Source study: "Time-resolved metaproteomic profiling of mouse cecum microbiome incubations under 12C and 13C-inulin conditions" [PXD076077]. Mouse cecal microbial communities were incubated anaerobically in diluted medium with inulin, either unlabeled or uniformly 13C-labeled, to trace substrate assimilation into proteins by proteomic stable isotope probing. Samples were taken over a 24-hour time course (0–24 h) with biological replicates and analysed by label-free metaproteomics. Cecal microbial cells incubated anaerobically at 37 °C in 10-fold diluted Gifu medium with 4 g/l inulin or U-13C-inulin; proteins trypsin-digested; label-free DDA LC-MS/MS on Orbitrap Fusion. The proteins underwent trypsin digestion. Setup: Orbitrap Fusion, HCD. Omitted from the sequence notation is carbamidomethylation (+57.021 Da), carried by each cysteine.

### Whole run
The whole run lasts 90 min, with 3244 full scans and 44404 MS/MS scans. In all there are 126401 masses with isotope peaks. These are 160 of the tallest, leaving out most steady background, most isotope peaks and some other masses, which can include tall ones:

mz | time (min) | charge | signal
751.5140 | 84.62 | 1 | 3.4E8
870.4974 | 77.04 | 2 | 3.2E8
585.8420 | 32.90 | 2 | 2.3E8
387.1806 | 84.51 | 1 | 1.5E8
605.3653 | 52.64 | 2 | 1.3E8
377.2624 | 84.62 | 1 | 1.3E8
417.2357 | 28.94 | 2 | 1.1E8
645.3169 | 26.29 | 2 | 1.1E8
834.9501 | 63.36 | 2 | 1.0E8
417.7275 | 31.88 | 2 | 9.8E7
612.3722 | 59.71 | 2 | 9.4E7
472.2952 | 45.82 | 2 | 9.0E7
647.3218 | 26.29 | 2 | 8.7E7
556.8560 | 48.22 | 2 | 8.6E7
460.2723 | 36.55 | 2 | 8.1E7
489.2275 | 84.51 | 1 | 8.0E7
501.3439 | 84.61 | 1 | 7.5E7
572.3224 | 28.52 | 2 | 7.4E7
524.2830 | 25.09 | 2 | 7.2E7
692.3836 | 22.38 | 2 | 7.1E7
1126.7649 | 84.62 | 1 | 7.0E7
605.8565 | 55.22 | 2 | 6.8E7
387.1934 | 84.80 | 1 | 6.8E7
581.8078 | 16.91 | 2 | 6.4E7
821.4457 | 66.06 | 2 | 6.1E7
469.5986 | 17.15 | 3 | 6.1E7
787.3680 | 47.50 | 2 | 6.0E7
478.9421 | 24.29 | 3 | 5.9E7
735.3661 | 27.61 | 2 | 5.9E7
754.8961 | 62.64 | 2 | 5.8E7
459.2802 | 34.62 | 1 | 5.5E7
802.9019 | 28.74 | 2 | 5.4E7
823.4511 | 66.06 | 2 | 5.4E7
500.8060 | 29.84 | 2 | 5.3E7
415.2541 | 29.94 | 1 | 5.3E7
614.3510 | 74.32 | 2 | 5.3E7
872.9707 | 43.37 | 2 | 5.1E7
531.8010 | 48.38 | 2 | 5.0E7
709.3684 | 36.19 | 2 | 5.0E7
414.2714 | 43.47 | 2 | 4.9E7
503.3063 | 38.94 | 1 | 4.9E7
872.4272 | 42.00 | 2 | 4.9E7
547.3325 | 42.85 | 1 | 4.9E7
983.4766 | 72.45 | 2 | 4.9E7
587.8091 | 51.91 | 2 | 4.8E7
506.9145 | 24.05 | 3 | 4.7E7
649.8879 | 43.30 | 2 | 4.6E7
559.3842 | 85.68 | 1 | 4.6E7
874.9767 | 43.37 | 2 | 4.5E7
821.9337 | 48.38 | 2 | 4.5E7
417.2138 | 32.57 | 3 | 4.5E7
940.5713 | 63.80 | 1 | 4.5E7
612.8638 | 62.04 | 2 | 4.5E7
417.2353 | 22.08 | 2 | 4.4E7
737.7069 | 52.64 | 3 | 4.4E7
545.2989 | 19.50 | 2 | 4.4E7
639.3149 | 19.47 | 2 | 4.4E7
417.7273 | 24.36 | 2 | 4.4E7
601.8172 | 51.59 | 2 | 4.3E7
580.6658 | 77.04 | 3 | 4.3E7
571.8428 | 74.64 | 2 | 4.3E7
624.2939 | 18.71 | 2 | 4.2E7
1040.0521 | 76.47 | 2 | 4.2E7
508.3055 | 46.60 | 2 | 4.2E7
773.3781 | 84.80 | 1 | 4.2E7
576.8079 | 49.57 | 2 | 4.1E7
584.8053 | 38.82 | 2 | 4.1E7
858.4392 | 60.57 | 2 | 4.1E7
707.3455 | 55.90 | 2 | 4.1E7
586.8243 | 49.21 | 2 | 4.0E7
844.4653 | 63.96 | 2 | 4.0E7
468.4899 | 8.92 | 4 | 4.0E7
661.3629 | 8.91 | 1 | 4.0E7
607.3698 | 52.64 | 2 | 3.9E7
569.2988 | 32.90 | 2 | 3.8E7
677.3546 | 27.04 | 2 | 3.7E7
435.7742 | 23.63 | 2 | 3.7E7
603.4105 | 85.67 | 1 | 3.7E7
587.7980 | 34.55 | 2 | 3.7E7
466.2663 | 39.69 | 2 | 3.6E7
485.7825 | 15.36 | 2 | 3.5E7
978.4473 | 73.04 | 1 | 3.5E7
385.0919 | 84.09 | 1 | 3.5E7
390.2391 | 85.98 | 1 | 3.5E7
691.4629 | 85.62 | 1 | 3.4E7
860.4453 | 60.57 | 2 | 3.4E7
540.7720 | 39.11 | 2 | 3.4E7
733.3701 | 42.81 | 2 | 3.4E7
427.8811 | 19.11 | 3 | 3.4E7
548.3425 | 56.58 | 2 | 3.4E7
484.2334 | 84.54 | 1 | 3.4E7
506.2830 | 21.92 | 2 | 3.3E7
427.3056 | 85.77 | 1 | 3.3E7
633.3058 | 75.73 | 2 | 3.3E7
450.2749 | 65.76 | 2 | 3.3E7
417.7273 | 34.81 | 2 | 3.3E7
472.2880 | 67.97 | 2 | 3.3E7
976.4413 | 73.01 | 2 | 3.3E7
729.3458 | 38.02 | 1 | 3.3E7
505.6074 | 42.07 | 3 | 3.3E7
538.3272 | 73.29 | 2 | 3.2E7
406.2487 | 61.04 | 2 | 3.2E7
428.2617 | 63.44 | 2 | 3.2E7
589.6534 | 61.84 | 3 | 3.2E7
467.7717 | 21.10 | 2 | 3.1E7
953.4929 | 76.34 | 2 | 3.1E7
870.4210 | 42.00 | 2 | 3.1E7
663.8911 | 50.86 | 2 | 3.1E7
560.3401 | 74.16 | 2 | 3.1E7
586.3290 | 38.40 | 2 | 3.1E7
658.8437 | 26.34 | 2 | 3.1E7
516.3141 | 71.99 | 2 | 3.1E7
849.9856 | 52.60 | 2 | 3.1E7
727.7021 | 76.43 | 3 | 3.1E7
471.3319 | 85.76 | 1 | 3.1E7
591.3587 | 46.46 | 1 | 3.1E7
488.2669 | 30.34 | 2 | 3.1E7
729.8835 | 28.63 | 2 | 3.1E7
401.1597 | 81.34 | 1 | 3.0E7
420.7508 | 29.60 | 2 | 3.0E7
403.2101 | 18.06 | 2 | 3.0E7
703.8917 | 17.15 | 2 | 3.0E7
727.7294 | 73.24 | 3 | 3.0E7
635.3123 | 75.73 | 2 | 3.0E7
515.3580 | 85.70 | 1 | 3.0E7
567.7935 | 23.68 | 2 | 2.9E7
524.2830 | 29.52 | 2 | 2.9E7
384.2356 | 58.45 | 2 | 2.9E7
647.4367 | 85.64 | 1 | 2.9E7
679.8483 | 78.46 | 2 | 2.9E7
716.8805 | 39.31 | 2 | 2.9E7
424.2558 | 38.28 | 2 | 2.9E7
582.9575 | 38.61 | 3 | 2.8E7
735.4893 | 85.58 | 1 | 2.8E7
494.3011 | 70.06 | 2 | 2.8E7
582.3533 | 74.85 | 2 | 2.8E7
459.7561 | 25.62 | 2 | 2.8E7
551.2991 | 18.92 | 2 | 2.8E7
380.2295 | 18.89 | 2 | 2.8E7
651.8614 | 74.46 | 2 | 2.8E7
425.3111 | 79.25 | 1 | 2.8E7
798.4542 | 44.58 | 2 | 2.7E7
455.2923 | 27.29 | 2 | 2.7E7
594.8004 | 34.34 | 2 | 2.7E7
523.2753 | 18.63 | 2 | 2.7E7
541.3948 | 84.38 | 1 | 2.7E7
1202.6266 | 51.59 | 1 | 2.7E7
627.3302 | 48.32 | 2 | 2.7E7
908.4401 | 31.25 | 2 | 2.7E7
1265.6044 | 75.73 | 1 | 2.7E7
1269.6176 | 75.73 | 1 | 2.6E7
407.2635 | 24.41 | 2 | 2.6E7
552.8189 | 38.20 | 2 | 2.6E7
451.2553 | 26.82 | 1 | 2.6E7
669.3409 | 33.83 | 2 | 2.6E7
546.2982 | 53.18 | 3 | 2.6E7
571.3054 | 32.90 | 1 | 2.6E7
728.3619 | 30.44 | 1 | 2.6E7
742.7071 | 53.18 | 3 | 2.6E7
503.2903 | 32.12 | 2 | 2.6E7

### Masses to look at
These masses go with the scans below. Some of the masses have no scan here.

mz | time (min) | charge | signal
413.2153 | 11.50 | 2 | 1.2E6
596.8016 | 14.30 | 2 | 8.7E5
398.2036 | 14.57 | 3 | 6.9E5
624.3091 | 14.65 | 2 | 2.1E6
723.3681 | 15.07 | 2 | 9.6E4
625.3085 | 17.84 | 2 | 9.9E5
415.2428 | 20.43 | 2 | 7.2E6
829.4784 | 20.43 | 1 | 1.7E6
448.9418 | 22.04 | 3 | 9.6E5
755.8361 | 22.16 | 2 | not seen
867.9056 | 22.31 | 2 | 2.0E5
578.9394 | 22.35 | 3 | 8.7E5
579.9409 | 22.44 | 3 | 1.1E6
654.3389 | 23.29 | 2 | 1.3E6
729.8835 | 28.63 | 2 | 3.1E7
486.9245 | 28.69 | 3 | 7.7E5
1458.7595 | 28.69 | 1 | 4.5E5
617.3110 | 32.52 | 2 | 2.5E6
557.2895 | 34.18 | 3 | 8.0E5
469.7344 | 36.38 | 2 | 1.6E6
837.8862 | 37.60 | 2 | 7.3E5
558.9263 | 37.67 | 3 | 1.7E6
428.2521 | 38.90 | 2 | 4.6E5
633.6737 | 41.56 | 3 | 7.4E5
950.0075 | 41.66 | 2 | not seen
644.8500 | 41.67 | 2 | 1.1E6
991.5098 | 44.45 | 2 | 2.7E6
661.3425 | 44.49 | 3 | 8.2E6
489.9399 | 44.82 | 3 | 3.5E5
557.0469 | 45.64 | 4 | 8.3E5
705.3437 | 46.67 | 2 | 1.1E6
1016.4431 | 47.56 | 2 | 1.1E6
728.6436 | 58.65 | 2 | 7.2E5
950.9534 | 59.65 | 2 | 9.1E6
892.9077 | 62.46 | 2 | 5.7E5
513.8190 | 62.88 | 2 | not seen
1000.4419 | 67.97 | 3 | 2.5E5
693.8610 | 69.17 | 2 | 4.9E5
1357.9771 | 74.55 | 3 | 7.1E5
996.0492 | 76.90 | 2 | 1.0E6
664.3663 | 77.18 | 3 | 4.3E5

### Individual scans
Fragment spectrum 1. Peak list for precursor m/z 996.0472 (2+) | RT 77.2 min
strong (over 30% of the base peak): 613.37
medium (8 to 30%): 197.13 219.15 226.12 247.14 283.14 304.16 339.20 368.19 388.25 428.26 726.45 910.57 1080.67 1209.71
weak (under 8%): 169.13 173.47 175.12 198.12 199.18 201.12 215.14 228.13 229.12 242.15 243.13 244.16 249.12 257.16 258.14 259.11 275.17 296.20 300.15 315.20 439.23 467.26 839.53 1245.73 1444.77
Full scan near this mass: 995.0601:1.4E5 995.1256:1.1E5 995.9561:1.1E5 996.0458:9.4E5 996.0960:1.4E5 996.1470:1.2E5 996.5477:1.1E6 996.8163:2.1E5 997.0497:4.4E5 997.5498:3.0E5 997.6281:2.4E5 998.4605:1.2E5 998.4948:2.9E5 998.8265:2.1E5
Call: VFGYSDLEGLALIPQLQK 0.99
Fragment ions: internal PQ-CO = 198.12 | internal DL-CO = 201.12 | internal LE-CO = 215.14 | a2 = 219.15 | internal PQ = 226.12 | internal DL = 229.12 | internal QL = 242.15 | internal LE = 243.13 | b2 = 247.14 | y2-H2O = 257.16 | y2-NH3 = 258.14 | y2 = 275.17 | internal LEG = 300.15 | b3 = 304.16 | internal IPQ = 339.20 | y3 = 388.25 | internal PQLQ = 467.26 | y5 = 613.37 | y6 = 726.45 | y7 = 839.53 | y8 = 910.57 | y10 = 1080.67 | y11 = 1209.71

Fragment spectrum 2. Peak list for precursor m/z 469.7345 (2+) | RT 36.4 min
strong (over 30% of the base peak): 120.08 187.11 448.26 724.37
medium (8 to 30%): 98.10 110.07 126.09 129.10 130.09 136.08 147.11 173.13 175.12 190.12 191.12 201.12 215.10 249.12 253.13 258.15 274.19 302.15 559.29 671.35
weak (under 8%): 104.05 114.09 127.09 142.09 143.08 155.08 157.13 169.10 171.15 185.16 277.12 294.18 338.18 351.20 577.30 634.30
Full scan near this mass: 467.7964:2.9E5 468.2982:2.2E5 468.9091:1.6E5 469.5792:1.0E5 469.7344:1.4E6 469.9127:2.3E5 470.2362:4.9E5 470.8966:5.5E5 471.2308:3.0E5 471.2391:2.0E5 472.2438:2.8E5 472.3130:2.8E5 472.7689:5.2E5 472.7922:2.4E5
Call: DVFEPGFK 0.98
Fragment ions: Imm-F = 120.08 | internal PG-CO = 127.09 | y1-H2O = 129.10 | y1-NH3 = 130.09 | y1 = 147.11 | internal PG = 155.08 | a2 = 187.11 | b2 = 215.10 | internal FE-CO = 249.12 | internal FE = 277.12 | y2 = 294.18 | internal PGF = 302.15 | y3 = 351.20 | y4 = 448.26 | y5-H2O = 559.29 | y5 = 577.30 | y6 = 724.37

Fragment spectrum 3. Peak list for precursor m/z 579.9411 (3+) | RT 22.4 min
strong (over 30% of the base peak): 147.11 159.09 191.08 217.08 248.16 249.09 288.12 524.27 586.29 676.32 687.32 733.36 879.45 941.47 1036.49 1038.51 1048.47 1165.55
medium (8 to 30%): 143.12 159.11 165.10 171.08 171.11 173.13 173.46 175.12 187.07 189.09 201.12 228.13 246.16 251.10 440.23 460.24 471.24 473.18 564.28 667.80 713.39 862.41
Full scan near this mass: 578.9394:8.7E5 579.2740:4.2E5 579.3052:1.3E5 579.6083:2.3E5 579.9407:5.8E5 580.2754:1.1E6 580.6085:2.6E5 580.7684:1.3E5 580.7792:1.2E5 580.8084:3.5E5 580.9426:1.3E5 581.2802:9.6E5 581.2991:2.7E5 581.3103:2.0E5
Call: M[Oxidation]TLPCLDENGKPDTK with an M+3 precursor 0.60 or another sequence or form 0.40
Fragment ions: y1 = 147.11 | y2 = 248.16 | b2 = 249.09 | y4 = 460.24 | y12²⁺ = 687.32

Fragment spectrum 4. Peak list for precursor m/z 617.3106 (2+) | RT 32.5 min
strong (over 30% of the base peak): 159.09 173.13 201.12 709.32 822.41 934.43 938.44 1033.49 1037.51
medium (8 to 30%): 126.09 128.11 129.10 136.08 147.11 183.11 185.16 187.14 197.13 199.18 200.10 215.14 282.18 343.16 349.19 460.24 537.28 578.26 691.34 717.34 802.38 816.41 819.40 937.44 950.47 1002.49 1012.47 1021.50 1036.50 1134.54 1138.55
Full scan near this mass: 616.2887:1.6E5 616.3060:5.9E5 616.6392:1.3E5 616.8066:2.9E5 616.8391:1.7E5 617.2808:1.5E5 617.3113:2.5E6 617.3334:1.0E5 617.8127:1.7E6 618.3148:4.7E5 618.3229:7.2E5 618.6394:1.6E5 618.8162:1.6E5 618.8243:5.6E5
Call: VTVDQINDAMK 0.99
Fragment ions: y1-H2O = 129.10 | y1 = 147.11 | a2 = 173.13 | b2-H2O = 183.11 | b2 = 201.12 | b3-H2O = 282.18 | internal VDQ = 343.16 | y3 = 349.19 | y5 = 578.26 | y6 = 691.34 | y7-NH3 = 802.38 | y7 = 819.40 | y8 = 934.43 | y9 = 1033.49 | y10 = 1134.54

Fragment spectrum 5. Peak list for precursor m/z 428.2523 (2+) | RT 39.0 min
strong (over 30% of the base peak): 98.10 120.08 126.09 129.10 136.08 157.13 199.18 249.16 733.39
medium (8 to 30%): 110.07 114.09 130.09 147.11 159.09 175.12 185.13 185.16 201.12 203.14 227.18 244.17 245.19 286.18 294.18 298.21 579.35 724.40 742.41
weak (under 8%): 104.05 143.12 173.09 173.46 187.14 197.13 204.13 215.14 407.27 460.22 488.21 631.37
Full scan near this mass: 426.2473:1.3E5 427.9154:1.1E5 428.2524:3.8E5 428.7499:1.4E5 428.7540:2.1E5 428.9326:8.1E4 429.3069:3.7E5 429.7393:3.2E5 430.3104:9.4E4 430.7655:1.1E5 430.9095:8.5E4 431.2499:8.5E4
Call: LYTALFK 0.98
Fragment ions: Imm-F = 120.08 | y1-H2O = 129.10 | y1-NH3 = 130.09 | Imm-Y = 136.08 | y1 = 147.11 | a2 = 249.16 | internal TAL = 286.18 | y2 = 294.18 | y3 = 407.27 | y5 = 579.35 | y6-H2O = 724.40 | y6 = 742.41

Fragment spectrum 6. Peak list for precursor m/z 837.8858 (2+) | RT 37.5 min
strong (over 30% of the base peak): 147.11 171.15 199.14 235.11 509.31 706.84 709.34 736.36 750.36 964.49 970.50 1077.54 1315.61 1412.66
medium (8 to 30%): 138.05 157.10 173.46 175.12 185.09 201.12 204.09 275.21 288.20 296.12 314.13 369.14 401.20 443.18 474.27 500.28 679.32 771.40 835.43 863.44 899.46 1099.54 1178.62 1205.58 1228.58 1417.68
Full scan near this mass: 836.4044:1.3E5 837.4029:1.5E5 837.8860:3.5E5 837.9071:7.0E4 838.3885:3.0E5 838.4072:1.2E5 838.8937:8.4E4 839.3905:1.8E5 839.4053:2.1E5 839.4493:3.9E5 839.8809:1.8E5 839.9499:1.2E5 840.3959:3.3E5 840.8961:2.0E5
Call: DFPSEEAQFDAYKK 0.99
Fragment ions: y1 = 147.11 | a2 = 235.11 | y2 = 275.21 | internal PSE-H2O = 296.12 | internal PSE = 314.13 | internal PSEE = 443.18 | y4 = 509.31 | y12²⁺ = 706.84 | y6 = 771.40 | y7 = 899.46 | y8 = 970.50 | y9 = 1099.54 | y10 = 1228.58 | y11 = 1315.61 | y12 = 1412.66

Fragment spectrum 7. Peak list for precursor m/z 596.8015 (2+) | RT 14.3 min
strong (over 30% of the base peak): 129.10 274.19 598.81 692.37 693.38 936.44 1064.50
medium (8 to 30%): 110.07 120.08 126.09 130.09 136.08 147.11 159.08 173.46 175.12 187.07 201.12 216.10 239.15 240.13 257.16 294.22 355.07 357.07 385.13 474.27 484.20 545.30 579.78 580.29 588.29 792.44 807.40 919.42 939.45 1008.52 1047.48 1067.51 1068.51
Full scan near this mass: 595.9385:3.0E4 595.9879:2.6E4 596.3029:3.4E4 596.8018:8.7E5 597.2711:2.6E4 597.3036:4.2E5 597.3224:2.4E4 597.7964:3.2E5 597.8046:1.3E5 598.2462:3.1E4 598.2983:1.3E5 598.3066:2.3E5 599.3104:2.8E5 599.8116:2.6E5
Call: KQEDFAAEVR 0.99
Fragment ions: Imm-F = 120.08 | y1 = 175.12 | b2-H2O = 239.15 | b2-NH3 = 240.13 | b2 = 257.16 | y2 = 274.19 | y4 = 474.27 | b4-NH3 = 484.20 | y5 = 545.30 | precursor-NH3²⁺ = 588.29 | y6 = 692.37 | y7 = 807.40 | b8 = 919.42 | y8 = 936.44 | y9-NH3 = 1047.48 | y9 = 1064.50

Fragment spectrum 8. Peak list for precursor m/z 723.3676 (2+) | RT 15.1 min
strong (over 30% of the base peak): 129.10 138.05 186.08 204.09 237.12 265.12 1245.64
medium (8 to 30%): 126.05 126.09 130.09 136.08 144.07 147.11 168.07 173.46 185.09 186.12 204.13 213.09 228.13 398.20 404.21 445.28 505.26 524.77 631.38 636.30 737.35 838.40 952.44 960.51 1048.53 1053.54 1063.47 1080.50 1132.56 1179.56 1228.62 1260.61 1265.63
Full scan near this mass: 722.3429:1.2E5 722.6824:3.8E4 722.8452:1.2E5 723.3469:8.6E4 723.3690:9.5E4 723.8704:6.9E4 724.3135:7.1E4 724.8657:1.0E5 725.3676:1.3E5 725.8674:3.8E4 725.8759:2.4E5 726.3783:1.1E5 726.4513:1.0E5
Call: GKPDPEIYQEAAK 0.65 or another sequence or form 0.35
Fragment ions: y1-H2O = 129.10 | y1-NH3 = 130.09 | Imm-Y = 136.08 | y1 = 147.11 | b2 = 186.12 | b4 = 398.20 | y9²⁺ = 524.77 | y9 = 1048.53 | y11 = 1260.61

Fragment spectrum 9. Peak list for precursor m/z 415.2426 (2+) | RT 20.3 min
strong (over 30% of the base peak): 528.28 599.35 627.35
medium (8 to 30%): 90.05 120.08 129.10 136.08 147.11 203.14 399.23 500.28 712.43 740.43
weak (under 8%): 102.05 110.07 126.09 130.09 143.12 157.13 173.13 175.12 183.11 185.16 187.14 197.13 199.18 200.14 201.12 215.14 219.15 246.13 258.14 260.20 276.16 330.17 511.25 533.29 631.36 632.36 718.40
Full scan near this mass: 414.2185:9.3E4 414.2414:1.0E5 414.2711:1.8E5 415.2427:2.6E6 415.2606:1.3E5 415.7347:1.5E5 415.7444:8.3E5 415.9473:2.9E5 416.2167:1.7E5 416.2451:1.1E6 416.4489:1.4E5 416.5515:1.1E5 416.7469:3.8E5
Call: RIEEVLA 0.95
Fragment ions: y1 = 90.05 | Imm-E = 102.05 | y2 = 203.14 | b3 = 399.23 | a4 = 500.28 | b4-NH3 = 511.25 | b4 = 528.28 | a5 = 599.35 | b5 = 627.35 | a6 = 712.43 | b6 = 740.43

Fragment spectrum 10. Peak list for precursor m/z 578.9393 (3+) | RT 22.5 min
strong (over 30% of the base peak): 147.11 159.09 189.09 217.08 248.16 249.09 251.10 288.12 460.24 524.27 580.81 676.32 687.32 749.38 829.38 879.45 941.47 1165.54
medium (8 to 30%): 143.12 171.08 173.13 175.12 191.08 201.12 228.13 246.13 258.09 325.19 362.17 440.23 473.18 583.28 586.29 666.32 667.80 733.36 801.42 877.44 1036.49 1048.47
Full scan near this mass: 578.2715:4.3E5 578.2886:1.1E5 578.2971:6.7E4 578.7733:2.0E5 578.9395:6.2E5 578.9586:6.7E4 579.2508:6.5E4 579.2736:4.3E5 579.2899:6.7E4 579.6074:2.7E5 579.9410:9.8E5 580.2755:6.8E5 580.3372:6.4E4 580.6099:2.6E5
Call: M[Oxidation]TLPCLDENGKPDTK 0.90
Fragment ions: y1 = 147.11 | y2 = 248.16 | b2 = 249.09 | b3 = 362.17 | y4 = 460.24 | y12²⁺ = 687.32

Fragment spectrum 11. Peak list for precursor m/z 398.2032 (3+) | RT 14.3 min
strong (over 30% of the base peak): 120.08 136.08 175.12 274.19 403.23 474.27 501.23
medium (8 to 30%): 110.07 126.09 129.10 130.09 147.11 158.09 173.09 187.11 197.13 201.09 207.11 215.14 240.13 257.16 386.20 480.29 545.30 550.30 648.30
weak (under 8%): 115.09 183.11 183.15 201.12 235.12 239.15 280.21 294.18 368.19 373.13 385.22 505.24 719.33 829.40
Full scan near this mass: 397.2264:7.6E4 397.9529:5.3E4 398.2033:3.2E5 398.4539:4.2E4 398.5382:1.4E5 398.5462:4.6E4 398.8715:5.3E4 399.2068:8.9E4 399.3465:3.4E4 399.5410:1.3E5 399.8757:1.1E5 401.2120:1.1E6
The same neutral mass as scan 7, in a different charge state and at about the same time. The peaks in common include scan 7's b2, y1, y2, y4 and y5.
Call: KQEDFAAEVR 0.99
Fragment ions: b2-H2O²⁺ = 120.08 | y1-NH3 = 158.09 | internal AE-CO = 173.09 | y1 = 175.12 | internal AE = 201.09 | b2-H2O = 239.15 | b2-NH3 = 240.13 | b2 = 257.16 | y2 = 274.19 | b3-H2O = 368.19 | internal QED = 373.13 | y3-H2O = 385.22 | b3 = 386.20 | y3 = 403.23 | y4 = 474.27 | b4 = 501.23 | y5 = 545.30 | b5 = 648.30 | b6 = 719.33

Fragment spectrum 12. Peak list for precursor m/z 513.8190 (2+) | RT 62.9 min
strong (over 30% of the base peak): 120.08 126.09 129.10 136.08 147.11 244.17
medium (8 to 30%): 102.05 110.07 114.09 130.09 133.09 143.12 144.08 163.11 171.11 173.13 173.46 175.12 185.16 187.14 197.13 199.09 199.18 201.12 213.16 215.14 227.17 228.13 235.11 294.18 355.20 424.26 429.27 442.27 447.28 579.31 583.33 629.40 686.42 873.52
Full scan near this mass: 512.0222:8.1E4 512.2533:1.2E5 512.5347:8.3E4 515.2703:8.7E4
Call: INLGLDILR 0.75 or another sequence or form 0.25
Fragment ions: y1 = 175.12 | b2 = 228.13 | y5 = 629.40 | y6 = 686.42

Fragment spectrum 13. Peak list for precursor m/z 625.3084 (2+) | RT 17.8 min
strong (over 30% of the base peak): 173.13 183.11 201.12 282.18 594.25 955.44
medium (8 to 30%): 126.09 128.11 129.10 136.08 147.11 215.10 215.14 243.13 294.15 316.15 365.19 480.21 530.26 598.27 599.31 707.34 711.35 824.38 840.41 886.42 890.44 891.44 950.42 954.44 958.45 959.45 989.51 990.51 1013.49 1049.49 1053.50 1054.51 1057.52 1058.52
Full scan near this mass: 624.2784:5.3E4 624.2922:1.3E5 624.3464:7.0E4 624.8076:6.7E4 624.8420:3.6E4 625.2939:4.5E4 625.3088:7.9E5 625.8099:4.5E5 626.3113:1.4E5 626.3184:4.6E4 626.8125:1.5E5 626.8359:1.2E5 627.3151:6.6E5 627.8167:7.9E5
Compared with scan 4, the neutral mass is about 16.00 Da heavier. The peaks in common include that scan's b2 and y1. Shifted by that mass: that scan's y3 to 365.19, y5 to 594.25, y6 to 707.34, y8 to 950.42, y9 to 1049.49.
Call: VTVDQINDAM[Oxidation]K 0.99
Fragment ions: y1-H2O = 129.10 | y1 = 147.11 | a2 = 173.13 | b2-H2O = 183.11 | b2 = 201.12 | internal VD = 215.10 | b3-H2O = 282.18 | y2 = 294.15 | internal TVD = 316.15 | y3 = 365.19 | y4 = 480.21 | y5-CH4SO = 530.26 | y5 = 594.25 | y6 = 707.34 | y8-CH4SO = 886.42 | y8 = 950.42 | y9 = 1049.49

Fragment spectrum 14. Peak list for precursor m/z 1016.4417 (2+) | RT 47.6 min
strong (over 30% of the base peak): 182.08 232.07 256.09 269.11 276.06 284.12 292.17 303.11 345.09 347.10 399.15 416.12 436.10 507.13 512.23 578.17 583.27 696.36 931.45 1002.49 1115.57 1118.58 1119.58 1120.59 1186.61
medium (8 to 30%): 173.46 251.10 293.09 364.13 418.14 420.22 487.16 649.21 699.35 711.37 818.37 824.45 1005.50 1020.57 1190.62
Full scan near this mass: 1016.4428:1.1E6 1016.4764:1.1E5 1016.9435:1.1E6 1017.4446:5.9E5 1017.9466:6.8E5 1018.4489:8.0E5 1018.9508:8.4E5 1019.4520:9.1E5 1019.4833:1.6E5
Call: AGYKPGEDIAIACDCAASY 0.90
Fragment ions: y1 = 182.08 | y2-H2O = 251.10 | y2 = 269.11 | internal PGE = 284.12 | internal CAA = 303.11 | internal ACD = 347.10 | internal PGED = 399.15 | internal DCAA = 418.14 | b4 = 420.22 | internal CDC = 436.10 | internal ACDC = 507.13 | internal PGEDI = 512.23 | internal PGEDIA = 583.27 | b8 = 818.37 | b9 = 931.45 | b10 = 1002.49 | b11 = 1115.57 | b12 = 1186.61

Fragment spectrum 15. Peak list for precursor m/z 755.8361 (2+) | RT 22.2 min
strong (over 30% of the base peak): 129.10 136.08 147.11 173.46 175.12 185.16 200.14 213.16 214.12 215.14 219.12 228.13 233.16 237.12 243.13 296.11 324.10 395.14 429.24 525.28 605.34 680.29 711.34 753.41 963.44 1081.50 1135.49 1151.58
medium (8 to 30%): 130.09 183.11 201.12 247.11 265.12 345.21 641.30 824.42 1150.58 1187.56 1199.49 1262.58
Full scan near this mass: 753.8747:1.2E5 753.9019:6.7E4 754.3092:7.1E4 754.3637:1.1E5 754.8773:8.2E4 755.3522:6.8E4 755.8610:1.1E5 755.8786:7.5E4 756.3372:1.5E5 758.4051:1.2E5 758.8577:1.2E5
Call: CYAEYLGEPGSHK 0.99
Fragment ions: y1-H2O = 129.10 | y1-NH3 = 130.09 | Imm-Y = 136.08 | y1 = 147.11 | a2 = 296.11 | b2 = 324.10 | b3 = 395.14 | y5 = 525.28 | y7 = 711.34 | y8 = 824.42 | y11 = 1187.56

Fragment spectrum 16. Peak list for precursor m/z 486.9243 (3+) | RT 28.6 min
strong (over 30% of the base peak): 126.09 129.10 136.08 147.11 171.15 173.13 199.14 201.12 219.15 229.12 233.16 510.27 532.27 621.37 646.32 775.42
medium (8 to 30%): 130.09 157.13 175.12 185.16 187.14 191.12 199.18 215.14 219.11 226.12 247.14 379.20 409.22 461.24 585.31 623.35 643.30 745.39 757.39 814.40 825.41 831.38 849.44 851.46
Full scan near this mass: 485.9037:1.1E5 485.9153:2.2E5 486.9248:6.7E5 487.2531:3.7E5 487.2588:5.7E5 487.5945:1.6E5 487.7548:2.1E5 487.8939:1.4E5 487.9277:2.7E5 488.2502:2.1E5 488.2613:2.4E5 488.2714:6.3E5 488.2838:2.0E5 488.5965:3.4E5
Call: VVVFAEGPQADQAK 0.90
Fragment ions: y1-H2O = 129.10 | y1-NH3 = 130.09 | y1 = 147.11 | a2 = 171.15 | b2 = 199.14 | y2-NH3 = 201.12 | y7²⁺ = 379.20 | y4 = 461.24 | y5 = 532.27 | y6-NH3 = 643.30 | y7 = 757.39 | y8 = 814.40

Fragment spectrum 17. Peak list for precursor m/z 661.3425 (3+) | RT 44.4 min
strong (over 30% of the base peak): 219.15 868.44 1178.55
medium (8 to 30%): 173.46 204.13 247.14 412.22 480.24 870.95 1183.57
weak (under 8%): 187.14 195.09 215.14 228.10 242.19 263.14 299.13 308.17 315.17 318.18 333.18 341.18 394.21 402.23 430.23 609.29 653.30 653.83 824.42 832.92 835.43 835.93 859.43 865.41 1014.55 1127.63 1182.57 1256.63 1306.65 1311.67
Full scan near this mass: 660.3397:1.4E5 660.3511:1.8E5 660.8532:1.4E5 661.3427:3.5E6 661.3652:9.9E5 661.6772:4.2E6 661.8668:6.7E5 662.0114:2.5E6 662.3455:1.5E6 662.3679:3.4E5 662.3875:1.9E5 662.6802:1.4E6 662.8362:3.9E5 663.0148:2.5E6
Call: FVAGSTLKPEETIEFEGK 0.99
Fragment ions: internal TL-CO = 187.14 | y2 = 204.13 | internal TL = 215.14 | a2 = 219.15 | internal LK = 242.19 | b2 = 247.14 | y3-H2O = 315.17 | b3 = 318.18 | y3 = 333.18 | y4 = 480.24 | y5 = 609.29 | y11²⁺ = 653.83 | y15²⁺ = 832.92 | y16-H2O²⁺ = 859.43 | y16²⁺ = 868.44 | y10 = 1178.55 | y11 = 1306.65

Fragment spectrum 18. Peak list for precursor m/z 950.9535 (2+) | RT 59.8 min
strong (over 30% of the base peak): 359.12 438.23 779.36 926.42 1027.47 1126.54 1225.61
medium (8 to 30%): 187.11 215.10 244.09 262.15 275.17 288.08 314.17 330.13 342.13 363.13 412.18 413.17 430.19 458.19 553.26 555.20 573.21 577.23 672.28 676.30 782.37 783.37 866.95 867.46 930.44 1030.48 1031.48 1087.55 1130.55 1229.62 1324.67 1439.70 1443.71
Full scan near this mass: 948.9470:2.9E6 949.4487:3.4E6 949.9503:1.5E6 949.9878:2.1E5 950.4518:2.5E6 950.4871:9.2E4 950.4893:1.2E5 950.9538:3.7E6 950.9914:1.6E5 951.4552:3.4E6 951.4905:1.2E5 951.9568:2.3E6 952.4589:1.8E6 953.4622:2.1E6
Call: unassigned

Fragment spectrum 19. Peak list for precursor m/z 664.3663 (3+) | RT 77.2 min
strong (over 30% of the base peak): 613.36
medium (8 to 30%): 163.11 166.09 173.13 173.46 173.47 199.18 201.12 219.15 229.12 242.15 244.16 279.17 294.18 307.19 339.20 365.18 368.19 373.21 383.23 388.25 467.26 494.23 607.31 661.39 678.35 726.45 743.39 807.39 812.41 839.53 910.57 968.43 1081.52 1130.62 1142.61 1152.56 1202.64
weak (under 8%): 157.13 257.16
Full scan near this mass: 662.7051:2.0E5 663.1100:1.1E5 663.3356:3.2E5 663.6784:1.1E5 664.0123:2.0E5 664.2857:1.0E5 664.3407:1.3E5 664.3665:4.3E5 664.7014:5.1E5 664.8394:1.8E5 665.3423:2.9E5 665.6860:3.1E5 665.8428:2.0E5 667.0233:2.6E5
The same neutral mass as scan 1, in a different charge state and at about the same time. Recurring here: that scan's y3, y5, y6, y7 and y8.
Call: VFGYSDLEGLALIPQLQK 0.90
Fragment ions: a2 = 219.15 | internal GLA = 242.15 | y2-H2O = 257.16 | y5²⁺ = 307.19 | internal IPQ = 339.20 | y3 = 388.25 | internal PQLQ = 467.26 | y5 = 613.36 | y6 = 726.45 | y7 = 839.53 | y8 = 910.57 | b9 = 968.43 | b10 = 1081.52 | b11 = 1152.56

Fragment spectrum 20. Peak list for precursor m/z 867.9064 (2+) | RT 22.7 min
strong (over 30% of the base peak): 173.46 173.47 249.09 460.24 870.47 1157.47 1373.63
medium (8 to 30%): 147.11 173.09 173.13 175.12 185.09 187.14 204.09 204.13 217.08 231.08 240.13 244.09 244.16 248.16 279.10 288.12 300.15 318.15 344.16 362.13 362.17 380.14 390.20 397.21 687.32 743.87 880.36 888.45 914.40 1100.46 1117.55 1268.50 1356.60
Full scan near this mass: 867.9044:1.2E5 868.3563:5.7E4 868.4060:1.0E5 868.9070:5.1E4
Same neutral mass as scan 10, at another charge and at about the same time. Shared peaks include that scan's b2, b3, y1, y2, y4 and y12²⁺.
Call: M[Oxidation]TLPCLDENGKPDTK 0.90
Fragment ions: y1 = 147.11 | b2-CH4SO = 185.09 | b2-H2O = 231.08 | y2 = 248.16 | b2 = 249.09 | b3-H2O = 344.16 | b3 = 362.17 | y4 = 460.24 | y12²⁺ = 687.32 | y13²⁺ = 743.87 | y12-NH3 = 1356.60 | y12 = 1373.63

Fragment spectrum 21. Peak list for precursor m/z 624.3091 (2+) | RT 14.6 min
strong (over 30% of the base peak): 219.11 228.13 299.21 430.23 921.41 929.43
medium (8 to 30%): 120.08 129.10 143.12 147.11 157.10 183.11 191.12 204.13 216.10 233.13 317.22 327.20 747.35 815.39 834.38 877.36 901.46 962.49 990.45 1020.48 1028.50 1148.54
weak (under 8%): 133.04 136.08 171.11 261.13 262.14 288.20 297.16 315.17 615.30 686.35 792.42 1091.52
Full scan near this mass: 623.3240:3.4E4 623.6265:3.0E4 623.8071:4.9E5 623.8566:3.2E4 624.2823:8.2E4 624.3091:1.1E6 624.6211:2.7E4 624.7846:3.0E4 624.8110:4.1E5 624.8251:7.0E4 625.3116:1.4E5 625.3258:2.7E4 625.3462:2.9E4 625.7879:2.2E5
Call: VGAVSSGDEEIGK 0.99
Fragment ions: a2 = 129.10 | internal AV-CO = 143.12 | y1 = 147.11 | b2 = 157.10 | internal AV = 171.11 | y2 = 204.13 | b3 = 228.13 | y3-H2O = 299.21 | internal GAVS = 315.17 | y3 = 317.22 | b4 = 327.20 | precursor-H2O²⁺ = 615.30 | y7 = 747.35 | y8 = 834.38 | y9 = 921.41 | y10 = 1020.48 | y11 = 1091.52 | y12 = 1148.54

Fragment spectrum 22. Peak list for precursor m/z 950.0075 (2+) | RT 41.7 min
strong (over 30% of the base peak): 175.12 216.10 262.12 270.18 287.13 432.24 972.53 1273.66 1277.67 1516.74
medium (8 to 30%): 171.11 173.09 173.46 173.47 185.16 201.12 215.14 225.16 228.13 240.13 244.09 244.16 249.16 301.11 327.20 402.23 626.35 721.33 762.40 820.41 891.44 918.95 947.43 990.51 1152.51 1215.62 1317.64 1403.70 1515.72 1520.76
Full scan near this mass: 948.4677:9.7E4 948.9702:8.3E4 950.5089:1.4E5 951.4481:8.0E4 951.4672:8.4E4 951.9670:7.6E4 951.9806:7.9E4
Call: GIVLNEPSVVAVDTDKDK 0.90
Fragment ions: b2 = 171.11 | b3 = 270.18 | internal VLN = 327.20 | b6 = 626.35 | y6 = 721.33 | y7 = 820.41 | y8 = 891.44 | y9 = 990.51 | y12 = 1273.66 | y14 = 1516.74

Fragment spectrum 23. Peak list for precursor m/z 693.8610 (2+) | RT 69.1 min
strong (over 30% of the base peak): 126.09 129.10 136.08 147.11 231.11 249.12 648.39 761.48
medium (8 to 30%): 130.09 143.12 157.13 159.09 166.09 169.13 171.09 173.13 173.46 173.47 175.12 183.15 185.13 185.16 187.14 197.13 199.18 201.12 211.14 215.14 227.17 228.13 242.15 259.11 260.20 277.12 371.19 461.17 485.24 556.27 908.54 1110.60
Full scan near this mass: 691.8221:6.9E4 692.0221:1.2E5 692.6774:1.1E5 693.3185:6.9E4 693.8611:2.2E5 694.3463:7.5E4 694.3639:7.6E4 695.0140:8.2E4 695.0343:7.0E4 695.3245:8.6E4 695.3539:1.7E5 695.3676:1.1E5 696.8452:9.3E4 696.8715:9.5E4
Call: EFSDFLSTSIIK 0.99
Fragment ions: y1-H2O = 129.10 | y1-NH3 = 130.09 | y1 = 147.11 | a2 = 249.12 | b2-H2O = 259.11 | y2 = 260.20 | b2 = 277.12 | b4-H2O = 461.17 | y6 = 648.39 | y7 = 761.48 | y8 = 908.54 | y10 = 1110.60

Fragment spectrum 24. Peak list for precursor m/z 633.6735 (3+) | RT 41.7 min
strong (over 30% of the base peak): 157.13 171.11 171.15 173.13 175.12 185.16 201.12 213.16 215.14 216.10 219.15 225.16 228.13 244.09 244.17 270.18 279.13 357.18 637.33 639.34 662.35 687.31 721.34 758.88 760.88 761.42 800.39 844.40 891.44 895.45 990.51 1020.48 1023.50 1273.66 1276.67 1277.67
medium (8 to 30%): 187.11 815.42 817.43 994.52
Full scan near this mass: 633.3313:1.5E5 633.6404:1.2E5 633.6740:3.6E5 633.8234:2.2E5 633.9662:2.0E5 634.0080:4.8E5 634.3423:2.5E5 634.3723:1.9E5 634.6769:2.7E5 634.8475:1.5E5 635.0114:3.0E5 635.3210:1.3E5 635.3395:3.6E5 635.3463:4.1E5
The same neutral mass as scan 22, in a different charge state and at about the same time. Recurring here: scan 22's b2, b3, y6, y8, y9 and y12.
Call: GIVLNEPSVVAVDTDKDK 0.90
Fragment ions: b2 = 171.11 | y3-NH3²⁺ = 187.11 | b3 = 270.18 | internal LNE = 357.18 | y12²⁺ = 637.33 | y6 = 721.34 | y14²⁺ = 758.88 | y15²⁺ = 815.42 | y8 = 891.44 | y9 = 990.51 | y12 = 1273.66 | b13-NH3 = 1276.67

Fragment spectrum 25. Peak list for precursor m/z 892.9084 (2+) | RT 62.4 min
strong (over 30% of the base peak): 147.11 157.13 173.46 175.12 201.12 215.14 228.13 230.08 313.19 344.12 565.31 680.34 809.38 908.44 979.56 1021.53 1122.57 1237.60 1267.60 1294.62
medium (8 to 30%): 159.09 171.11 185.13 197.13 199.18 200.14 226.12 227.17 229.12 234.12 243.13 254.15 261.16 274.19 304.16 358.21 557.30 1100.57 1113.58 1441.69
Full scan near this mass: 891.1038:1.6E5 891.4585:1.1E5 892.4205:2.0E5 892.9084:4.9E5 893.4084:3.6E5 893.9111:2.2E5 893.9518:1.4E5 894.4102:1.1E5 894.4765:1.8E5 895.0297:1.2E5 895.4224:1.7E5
Call: DNNFGDTLVEDYNLR 0.99
Fragment ions: y1 = 175.12 | internal TL-H2O = 197.13 | internal NL-CO = 200.14 | internal VE-CO = 201.12 | internal TL = 215.14 | internal NL = 228.13 | internal VE = 229.12 | b2 = 230.08 | b3 = 344.12 | y4 = 565.31 | y5 = 680.34 | y6 = 809.38 | y7 = 908.44 | y8 = 1021.53 | y9 = 1122.57 | y10 = 1237.60 | y11 = 1294.62 | y12 = 1441.69

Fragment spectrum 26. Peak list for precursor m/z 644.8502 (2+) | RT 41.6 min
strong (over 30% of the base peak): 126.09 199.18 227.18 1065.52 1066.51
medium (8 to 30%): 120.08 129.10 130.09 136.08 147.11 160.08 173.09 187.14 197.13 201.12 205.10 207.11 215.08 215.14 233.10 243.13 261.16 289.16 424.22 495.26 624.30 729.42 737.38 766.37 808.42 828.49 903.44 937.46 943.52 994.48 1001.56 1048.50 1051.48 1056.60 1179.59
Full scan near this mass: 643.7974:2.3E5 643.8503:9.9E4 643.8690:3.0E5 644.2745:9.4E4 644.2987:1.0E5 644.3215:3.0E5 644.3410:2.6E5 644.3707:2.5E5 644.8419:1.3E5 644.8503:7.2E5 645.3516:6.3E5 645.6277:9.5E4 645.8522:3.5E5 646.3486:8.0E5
Call: MTLDVQNQLVK 0.99
Fragment ions: y1-H2O = 129.10 | y1-NH3 = 130.09 | y1 = 147.11 | a2 = 205.10 | b2-H2O = 215.08 | b2 = 233.10 | y6 = 729.42 | y7 = 828.49 | y8 = 943.52 | y9 = 1056.60

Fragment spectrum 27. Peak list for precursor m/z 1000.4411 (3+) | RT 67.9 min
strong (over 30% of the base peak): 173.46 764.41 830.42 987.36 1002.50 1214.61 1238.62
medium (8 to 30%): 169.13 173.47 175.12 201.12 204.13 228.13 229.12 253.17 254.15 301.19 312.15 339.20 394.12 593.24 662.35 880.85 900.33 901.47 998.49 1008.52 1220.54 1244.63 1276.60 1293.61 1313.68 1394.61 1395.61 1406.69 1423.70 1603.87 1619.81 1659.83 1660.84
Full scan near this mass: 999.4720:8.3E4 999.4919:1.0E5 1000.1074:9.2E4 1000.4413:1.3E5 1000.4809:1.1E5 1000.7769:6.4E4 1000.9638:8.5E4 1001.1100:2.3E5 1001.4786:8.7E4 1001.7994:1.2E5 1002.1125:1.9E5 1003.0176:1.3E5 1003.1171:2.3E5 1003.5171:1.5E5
Call: LRPSYFPFTEPSVEM[Oxidation]DVSCFNCDGK with an M+1 precursor 0.90
Fragment ions: b3-H2O²⁺ = 175.12 | y2 = 204.13 | b2-NH3 = 253.17 | y5 = 593.24 | b6 = 764.41 | y15²⁺ = 880.85 | y7 = 900.33 | y8 = 987.36 | b8 = 1008.52 | b10 = 1238.62

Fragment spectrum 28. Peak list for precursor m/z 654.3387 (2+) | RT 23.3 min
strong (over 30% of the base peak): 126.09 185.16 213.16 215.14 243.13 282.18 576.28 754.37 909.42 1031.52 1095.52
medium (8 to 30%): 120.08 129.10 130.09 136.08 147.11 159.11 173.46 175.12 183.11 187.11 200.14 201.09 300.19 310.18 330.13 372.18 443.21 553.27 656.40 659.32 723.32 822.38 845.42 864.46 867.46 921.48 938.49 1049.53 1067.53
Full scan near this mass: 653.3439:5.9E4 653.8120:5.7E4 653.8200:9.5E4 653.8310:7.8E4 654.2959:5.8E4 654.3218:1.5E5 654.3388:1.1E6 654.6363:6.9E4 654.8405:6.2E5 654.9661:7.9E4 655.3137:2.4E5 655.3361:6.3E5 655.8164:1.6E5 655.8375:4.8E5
Call: IVSVSVM[Oxidation]PCTAK 0.99
Fragment ions: y1-H2O = 129.10 | y1-NH3 = 130.09 | y1 = 147.11 | internal VS-CO = 159.11 | a2 = 185.16 | internal VS = 187.11 | y2-H2O = 200.14 | b2 = 213.16 | b3-H2O = 282.18 | b3 = 300.19 | y5 = 576.28 | y6-CH4SO = 659.32 | y6 = 723.32 | y7 = 822.38 | y8-CH4SO = 845.42 | y8 = 909.42 | y10-CH4SO = 1031.52 | y10 = 1095.52
Probable second peptide in the scan: IEEALGSTAQYK (2+, m/z 655.34): b2 = 243.13 | y2 = 310.18 | b3 = 372.18 | b4 = 443.21 | y7 = 754.37 | y8 = 867.46 | y9 = 938.49 | y10 = 1067.53

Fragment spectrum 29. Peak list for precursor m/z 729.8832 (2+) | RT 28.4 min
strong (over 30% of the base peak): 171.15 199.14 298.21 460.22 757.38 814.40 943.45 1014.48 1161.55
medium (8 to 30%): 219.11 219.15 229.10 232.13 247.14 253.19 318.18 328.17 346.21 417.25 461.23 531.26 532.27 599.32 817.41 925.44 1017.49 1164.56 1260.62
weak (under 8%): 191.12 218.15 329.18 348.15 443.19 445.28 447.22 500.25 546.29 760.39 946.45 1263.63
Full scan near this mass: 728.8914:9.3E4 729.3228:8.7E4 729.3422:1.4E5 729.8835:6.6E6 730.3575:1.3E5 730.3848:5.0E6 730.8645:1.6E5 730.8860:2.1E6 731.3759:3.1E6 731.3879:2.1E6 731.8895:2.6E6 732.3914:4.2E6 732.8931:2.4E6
Same neutral mass as scan 16, in a different charge state and at about the same time. Recurring here: scan 16's b2, y4, y5, y7 and y8.
Call: VVVFAEGPQADQAK 0.99
Fragment ions: a2 = 171.15 | internal FA-CO = 191.12 | b2 = 199.14 | y2 = 218.15 | internal FA = 219.11 | internal VF-CO = 219.15 | internal VF = 247.14 | b3 = 298.21 | internal VFA = 318.18 | y3-NH3 = 329.18 | y3 = 346.21 | internal FAE = 348.15 | internal VVFA = 417.25 | b4 = 445.28 | internal VFAE = 447.22 | y4 = 461.23 | y5 = 532.27 | y7 = 757.38 | y8 = 814.40 | y9-H2O = 925.44 | y9 = 943.45 | y10 = 1014.48 | y11 = 1161.55 | y12 = 1260.62

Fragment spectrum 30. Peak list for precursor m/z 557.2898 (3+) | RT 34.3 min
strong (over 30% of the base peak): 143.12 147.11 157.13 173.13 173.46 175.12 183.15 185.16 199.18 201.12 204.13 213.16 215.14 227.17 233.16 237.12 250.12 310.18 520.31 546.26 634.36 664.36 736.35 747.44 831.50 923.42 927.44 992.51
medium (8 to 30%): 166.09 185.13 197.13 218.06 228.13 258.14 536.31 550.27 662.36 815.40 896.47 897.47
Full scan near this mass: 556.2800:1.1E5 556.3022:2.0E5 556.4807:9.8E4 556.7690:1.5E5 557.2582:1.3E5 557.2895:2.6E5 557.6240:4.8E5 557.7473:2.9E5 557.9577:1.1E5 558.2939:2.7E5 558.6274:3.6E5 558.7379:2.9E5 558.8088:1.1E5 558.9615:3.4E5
Call: VQDHITNDINPLYK 0.99
Fragment ions: y1 = 147.11 | b2 = 228.13 | y2 = 310.18 | y4 = 520.31 | y5 = 634.36 | y6 = 747.44 | b8 = 923.42

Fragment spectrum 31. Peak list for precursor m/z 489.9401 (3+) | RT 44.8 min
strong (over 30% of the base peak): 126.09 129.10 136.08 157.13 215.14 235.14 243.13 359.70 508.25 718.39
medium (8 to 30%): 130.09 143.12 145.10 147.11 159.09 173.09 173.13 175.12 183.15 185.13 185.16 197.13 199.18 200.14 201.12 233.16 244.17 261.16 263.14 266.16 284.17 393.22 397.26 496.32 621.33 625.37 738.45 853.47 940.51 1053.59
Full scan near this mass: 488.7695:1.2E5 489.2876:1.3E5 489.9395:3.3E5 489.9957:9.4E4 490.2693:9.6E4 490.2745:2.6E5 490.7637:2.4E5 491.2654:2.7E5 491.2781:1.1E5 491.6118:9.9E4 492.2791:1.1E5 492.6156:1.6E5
Call: LETALSDIEVIHK 0.99
Fragment ions: y1-H2O = 129.10 | y1-NH3 = 130.09 | y1 = 147.11 | a2 = 215.14 | b2 = 243.13 | y2-H2O = 266.16 | y2 = 284.17 | y3 = 397.26 | y4 = 496.32 | y5 = 625.37 | y6 = 738.45 | y7 = 853.47 | y8 = 940.51 | y9 = 1053.59

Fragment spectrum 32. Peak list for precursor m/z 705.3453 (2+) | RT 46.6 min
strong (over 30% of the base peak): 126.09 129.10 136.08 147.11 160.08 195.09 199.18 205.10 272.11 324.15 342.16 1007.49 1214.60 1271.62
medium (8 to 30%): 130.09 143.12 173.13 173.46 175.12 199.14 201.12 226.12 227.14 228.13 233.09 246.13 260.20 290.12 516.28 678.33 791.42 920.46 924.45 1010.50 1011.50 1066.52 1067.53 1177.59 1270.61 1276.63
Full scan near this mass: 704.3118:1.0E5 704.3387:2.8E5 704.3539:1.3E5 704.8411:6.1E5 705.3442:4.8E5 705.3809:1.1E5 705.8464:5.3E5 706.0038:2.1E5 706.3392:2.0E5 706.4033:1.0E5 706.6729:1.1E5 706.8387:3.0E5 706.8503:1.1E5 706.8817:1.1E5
Call: MTGLSELSTDDLK 0.99
Fragment ions: y1-H2O = 129.10 | y1-NH3 = 130.09 | y1 = 147.11 | a2 = 205.10 | b2 = 233.09 | y2 = 260.20 | b3-H2O = 272.11 | b3 = 290.12 | y6 = 678.33 | y7 = 791.42 | y8 = 920.46 | y9 = 1007.49 | y11 = 1177.59

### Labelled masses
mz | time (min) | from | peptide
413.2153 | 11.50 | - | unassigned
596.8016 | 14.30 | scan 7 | KQEDFAAEVR
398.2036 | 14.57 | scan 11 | KQEDFAAEVR
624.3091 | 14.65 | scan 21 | VGAVSSGDEEIGK
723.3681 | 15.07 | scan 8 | GKPDPEIYQEAAK (uncertain)
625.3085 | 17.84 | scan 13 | VTVDQINDAM[Oxidation]K
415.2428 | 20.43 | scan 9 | RIEEVLA
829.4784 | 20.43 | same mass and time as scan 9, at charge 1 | RIEEVLA
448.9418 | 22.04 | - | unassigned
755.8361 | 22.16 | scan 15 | CYAEYLGEPGSHK
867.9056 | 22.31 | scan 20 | M[Oxidation]TLPCLDENGKPDTK
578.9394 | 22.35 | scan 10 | M[Oxidation]TLPCLDENGKPDTK
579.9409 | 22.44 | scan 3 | M[Oxidation]TLPCLDENGKPDTK with an M+3 precursor (uncertain)
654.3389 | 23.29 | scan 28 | IVSVSVM[Oxidation]PCTAK
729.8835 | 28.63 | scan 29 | VVVFAEGPQADQAK
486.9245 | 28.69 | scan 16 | VVVFAEGPQADQAK
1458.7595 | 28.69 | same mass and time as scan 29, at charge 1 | VVVFAEGPQADQAK
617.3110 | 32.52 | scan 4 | VTVDQINDAMK
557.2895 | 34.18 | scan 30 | VQDHITNDINPLYK
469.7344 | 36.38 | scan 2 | DVFEPGFK
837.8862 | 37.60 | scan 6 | DFPSEEAQFDAYKK
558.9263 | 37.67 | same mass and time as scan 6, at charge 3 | DFPSEEAQFDAYKK
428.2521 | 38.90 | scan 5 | LYTALFK
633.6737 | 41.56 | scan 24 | GIVLNEPSVVAVDTDKDK
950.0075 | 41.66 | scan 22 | GIVLNEPSVVAVDTDKDK
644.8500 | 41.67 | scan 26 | MTLDVQNQLVK
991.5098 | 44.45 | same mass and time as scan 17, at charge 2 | FVAGSTLKPEETIEFEGK
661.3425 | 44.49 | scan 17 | FVAGSTLKPEETIEFEGK
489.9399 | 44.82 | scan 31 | LETALSDIEVIHK
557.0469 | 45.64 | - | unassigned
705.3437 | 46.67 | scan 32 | MTGLSELSTDDLK
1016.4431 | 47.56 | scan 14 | AGYKPGEDIAIACDCAASY
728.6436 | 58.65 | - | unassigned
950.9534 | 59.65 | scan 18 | unassigned
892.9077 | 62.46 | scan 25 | DNNFGDTLVEDYNLR
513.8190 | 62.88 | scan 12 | INLGLDILR (uncertain)
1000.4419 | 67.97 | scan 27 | LRPSYFPFTEPSVEM[Oxidation]DVSCFNCDGK with an M+1 precursor
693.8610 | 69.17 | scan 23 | EFSDFLSTSIIK
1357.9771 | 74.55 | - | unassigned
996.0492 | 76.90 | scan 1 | VFGYSDLEGLALIPQLQK
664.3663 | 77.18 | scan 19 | VFGYSDLEGLALIPQLQK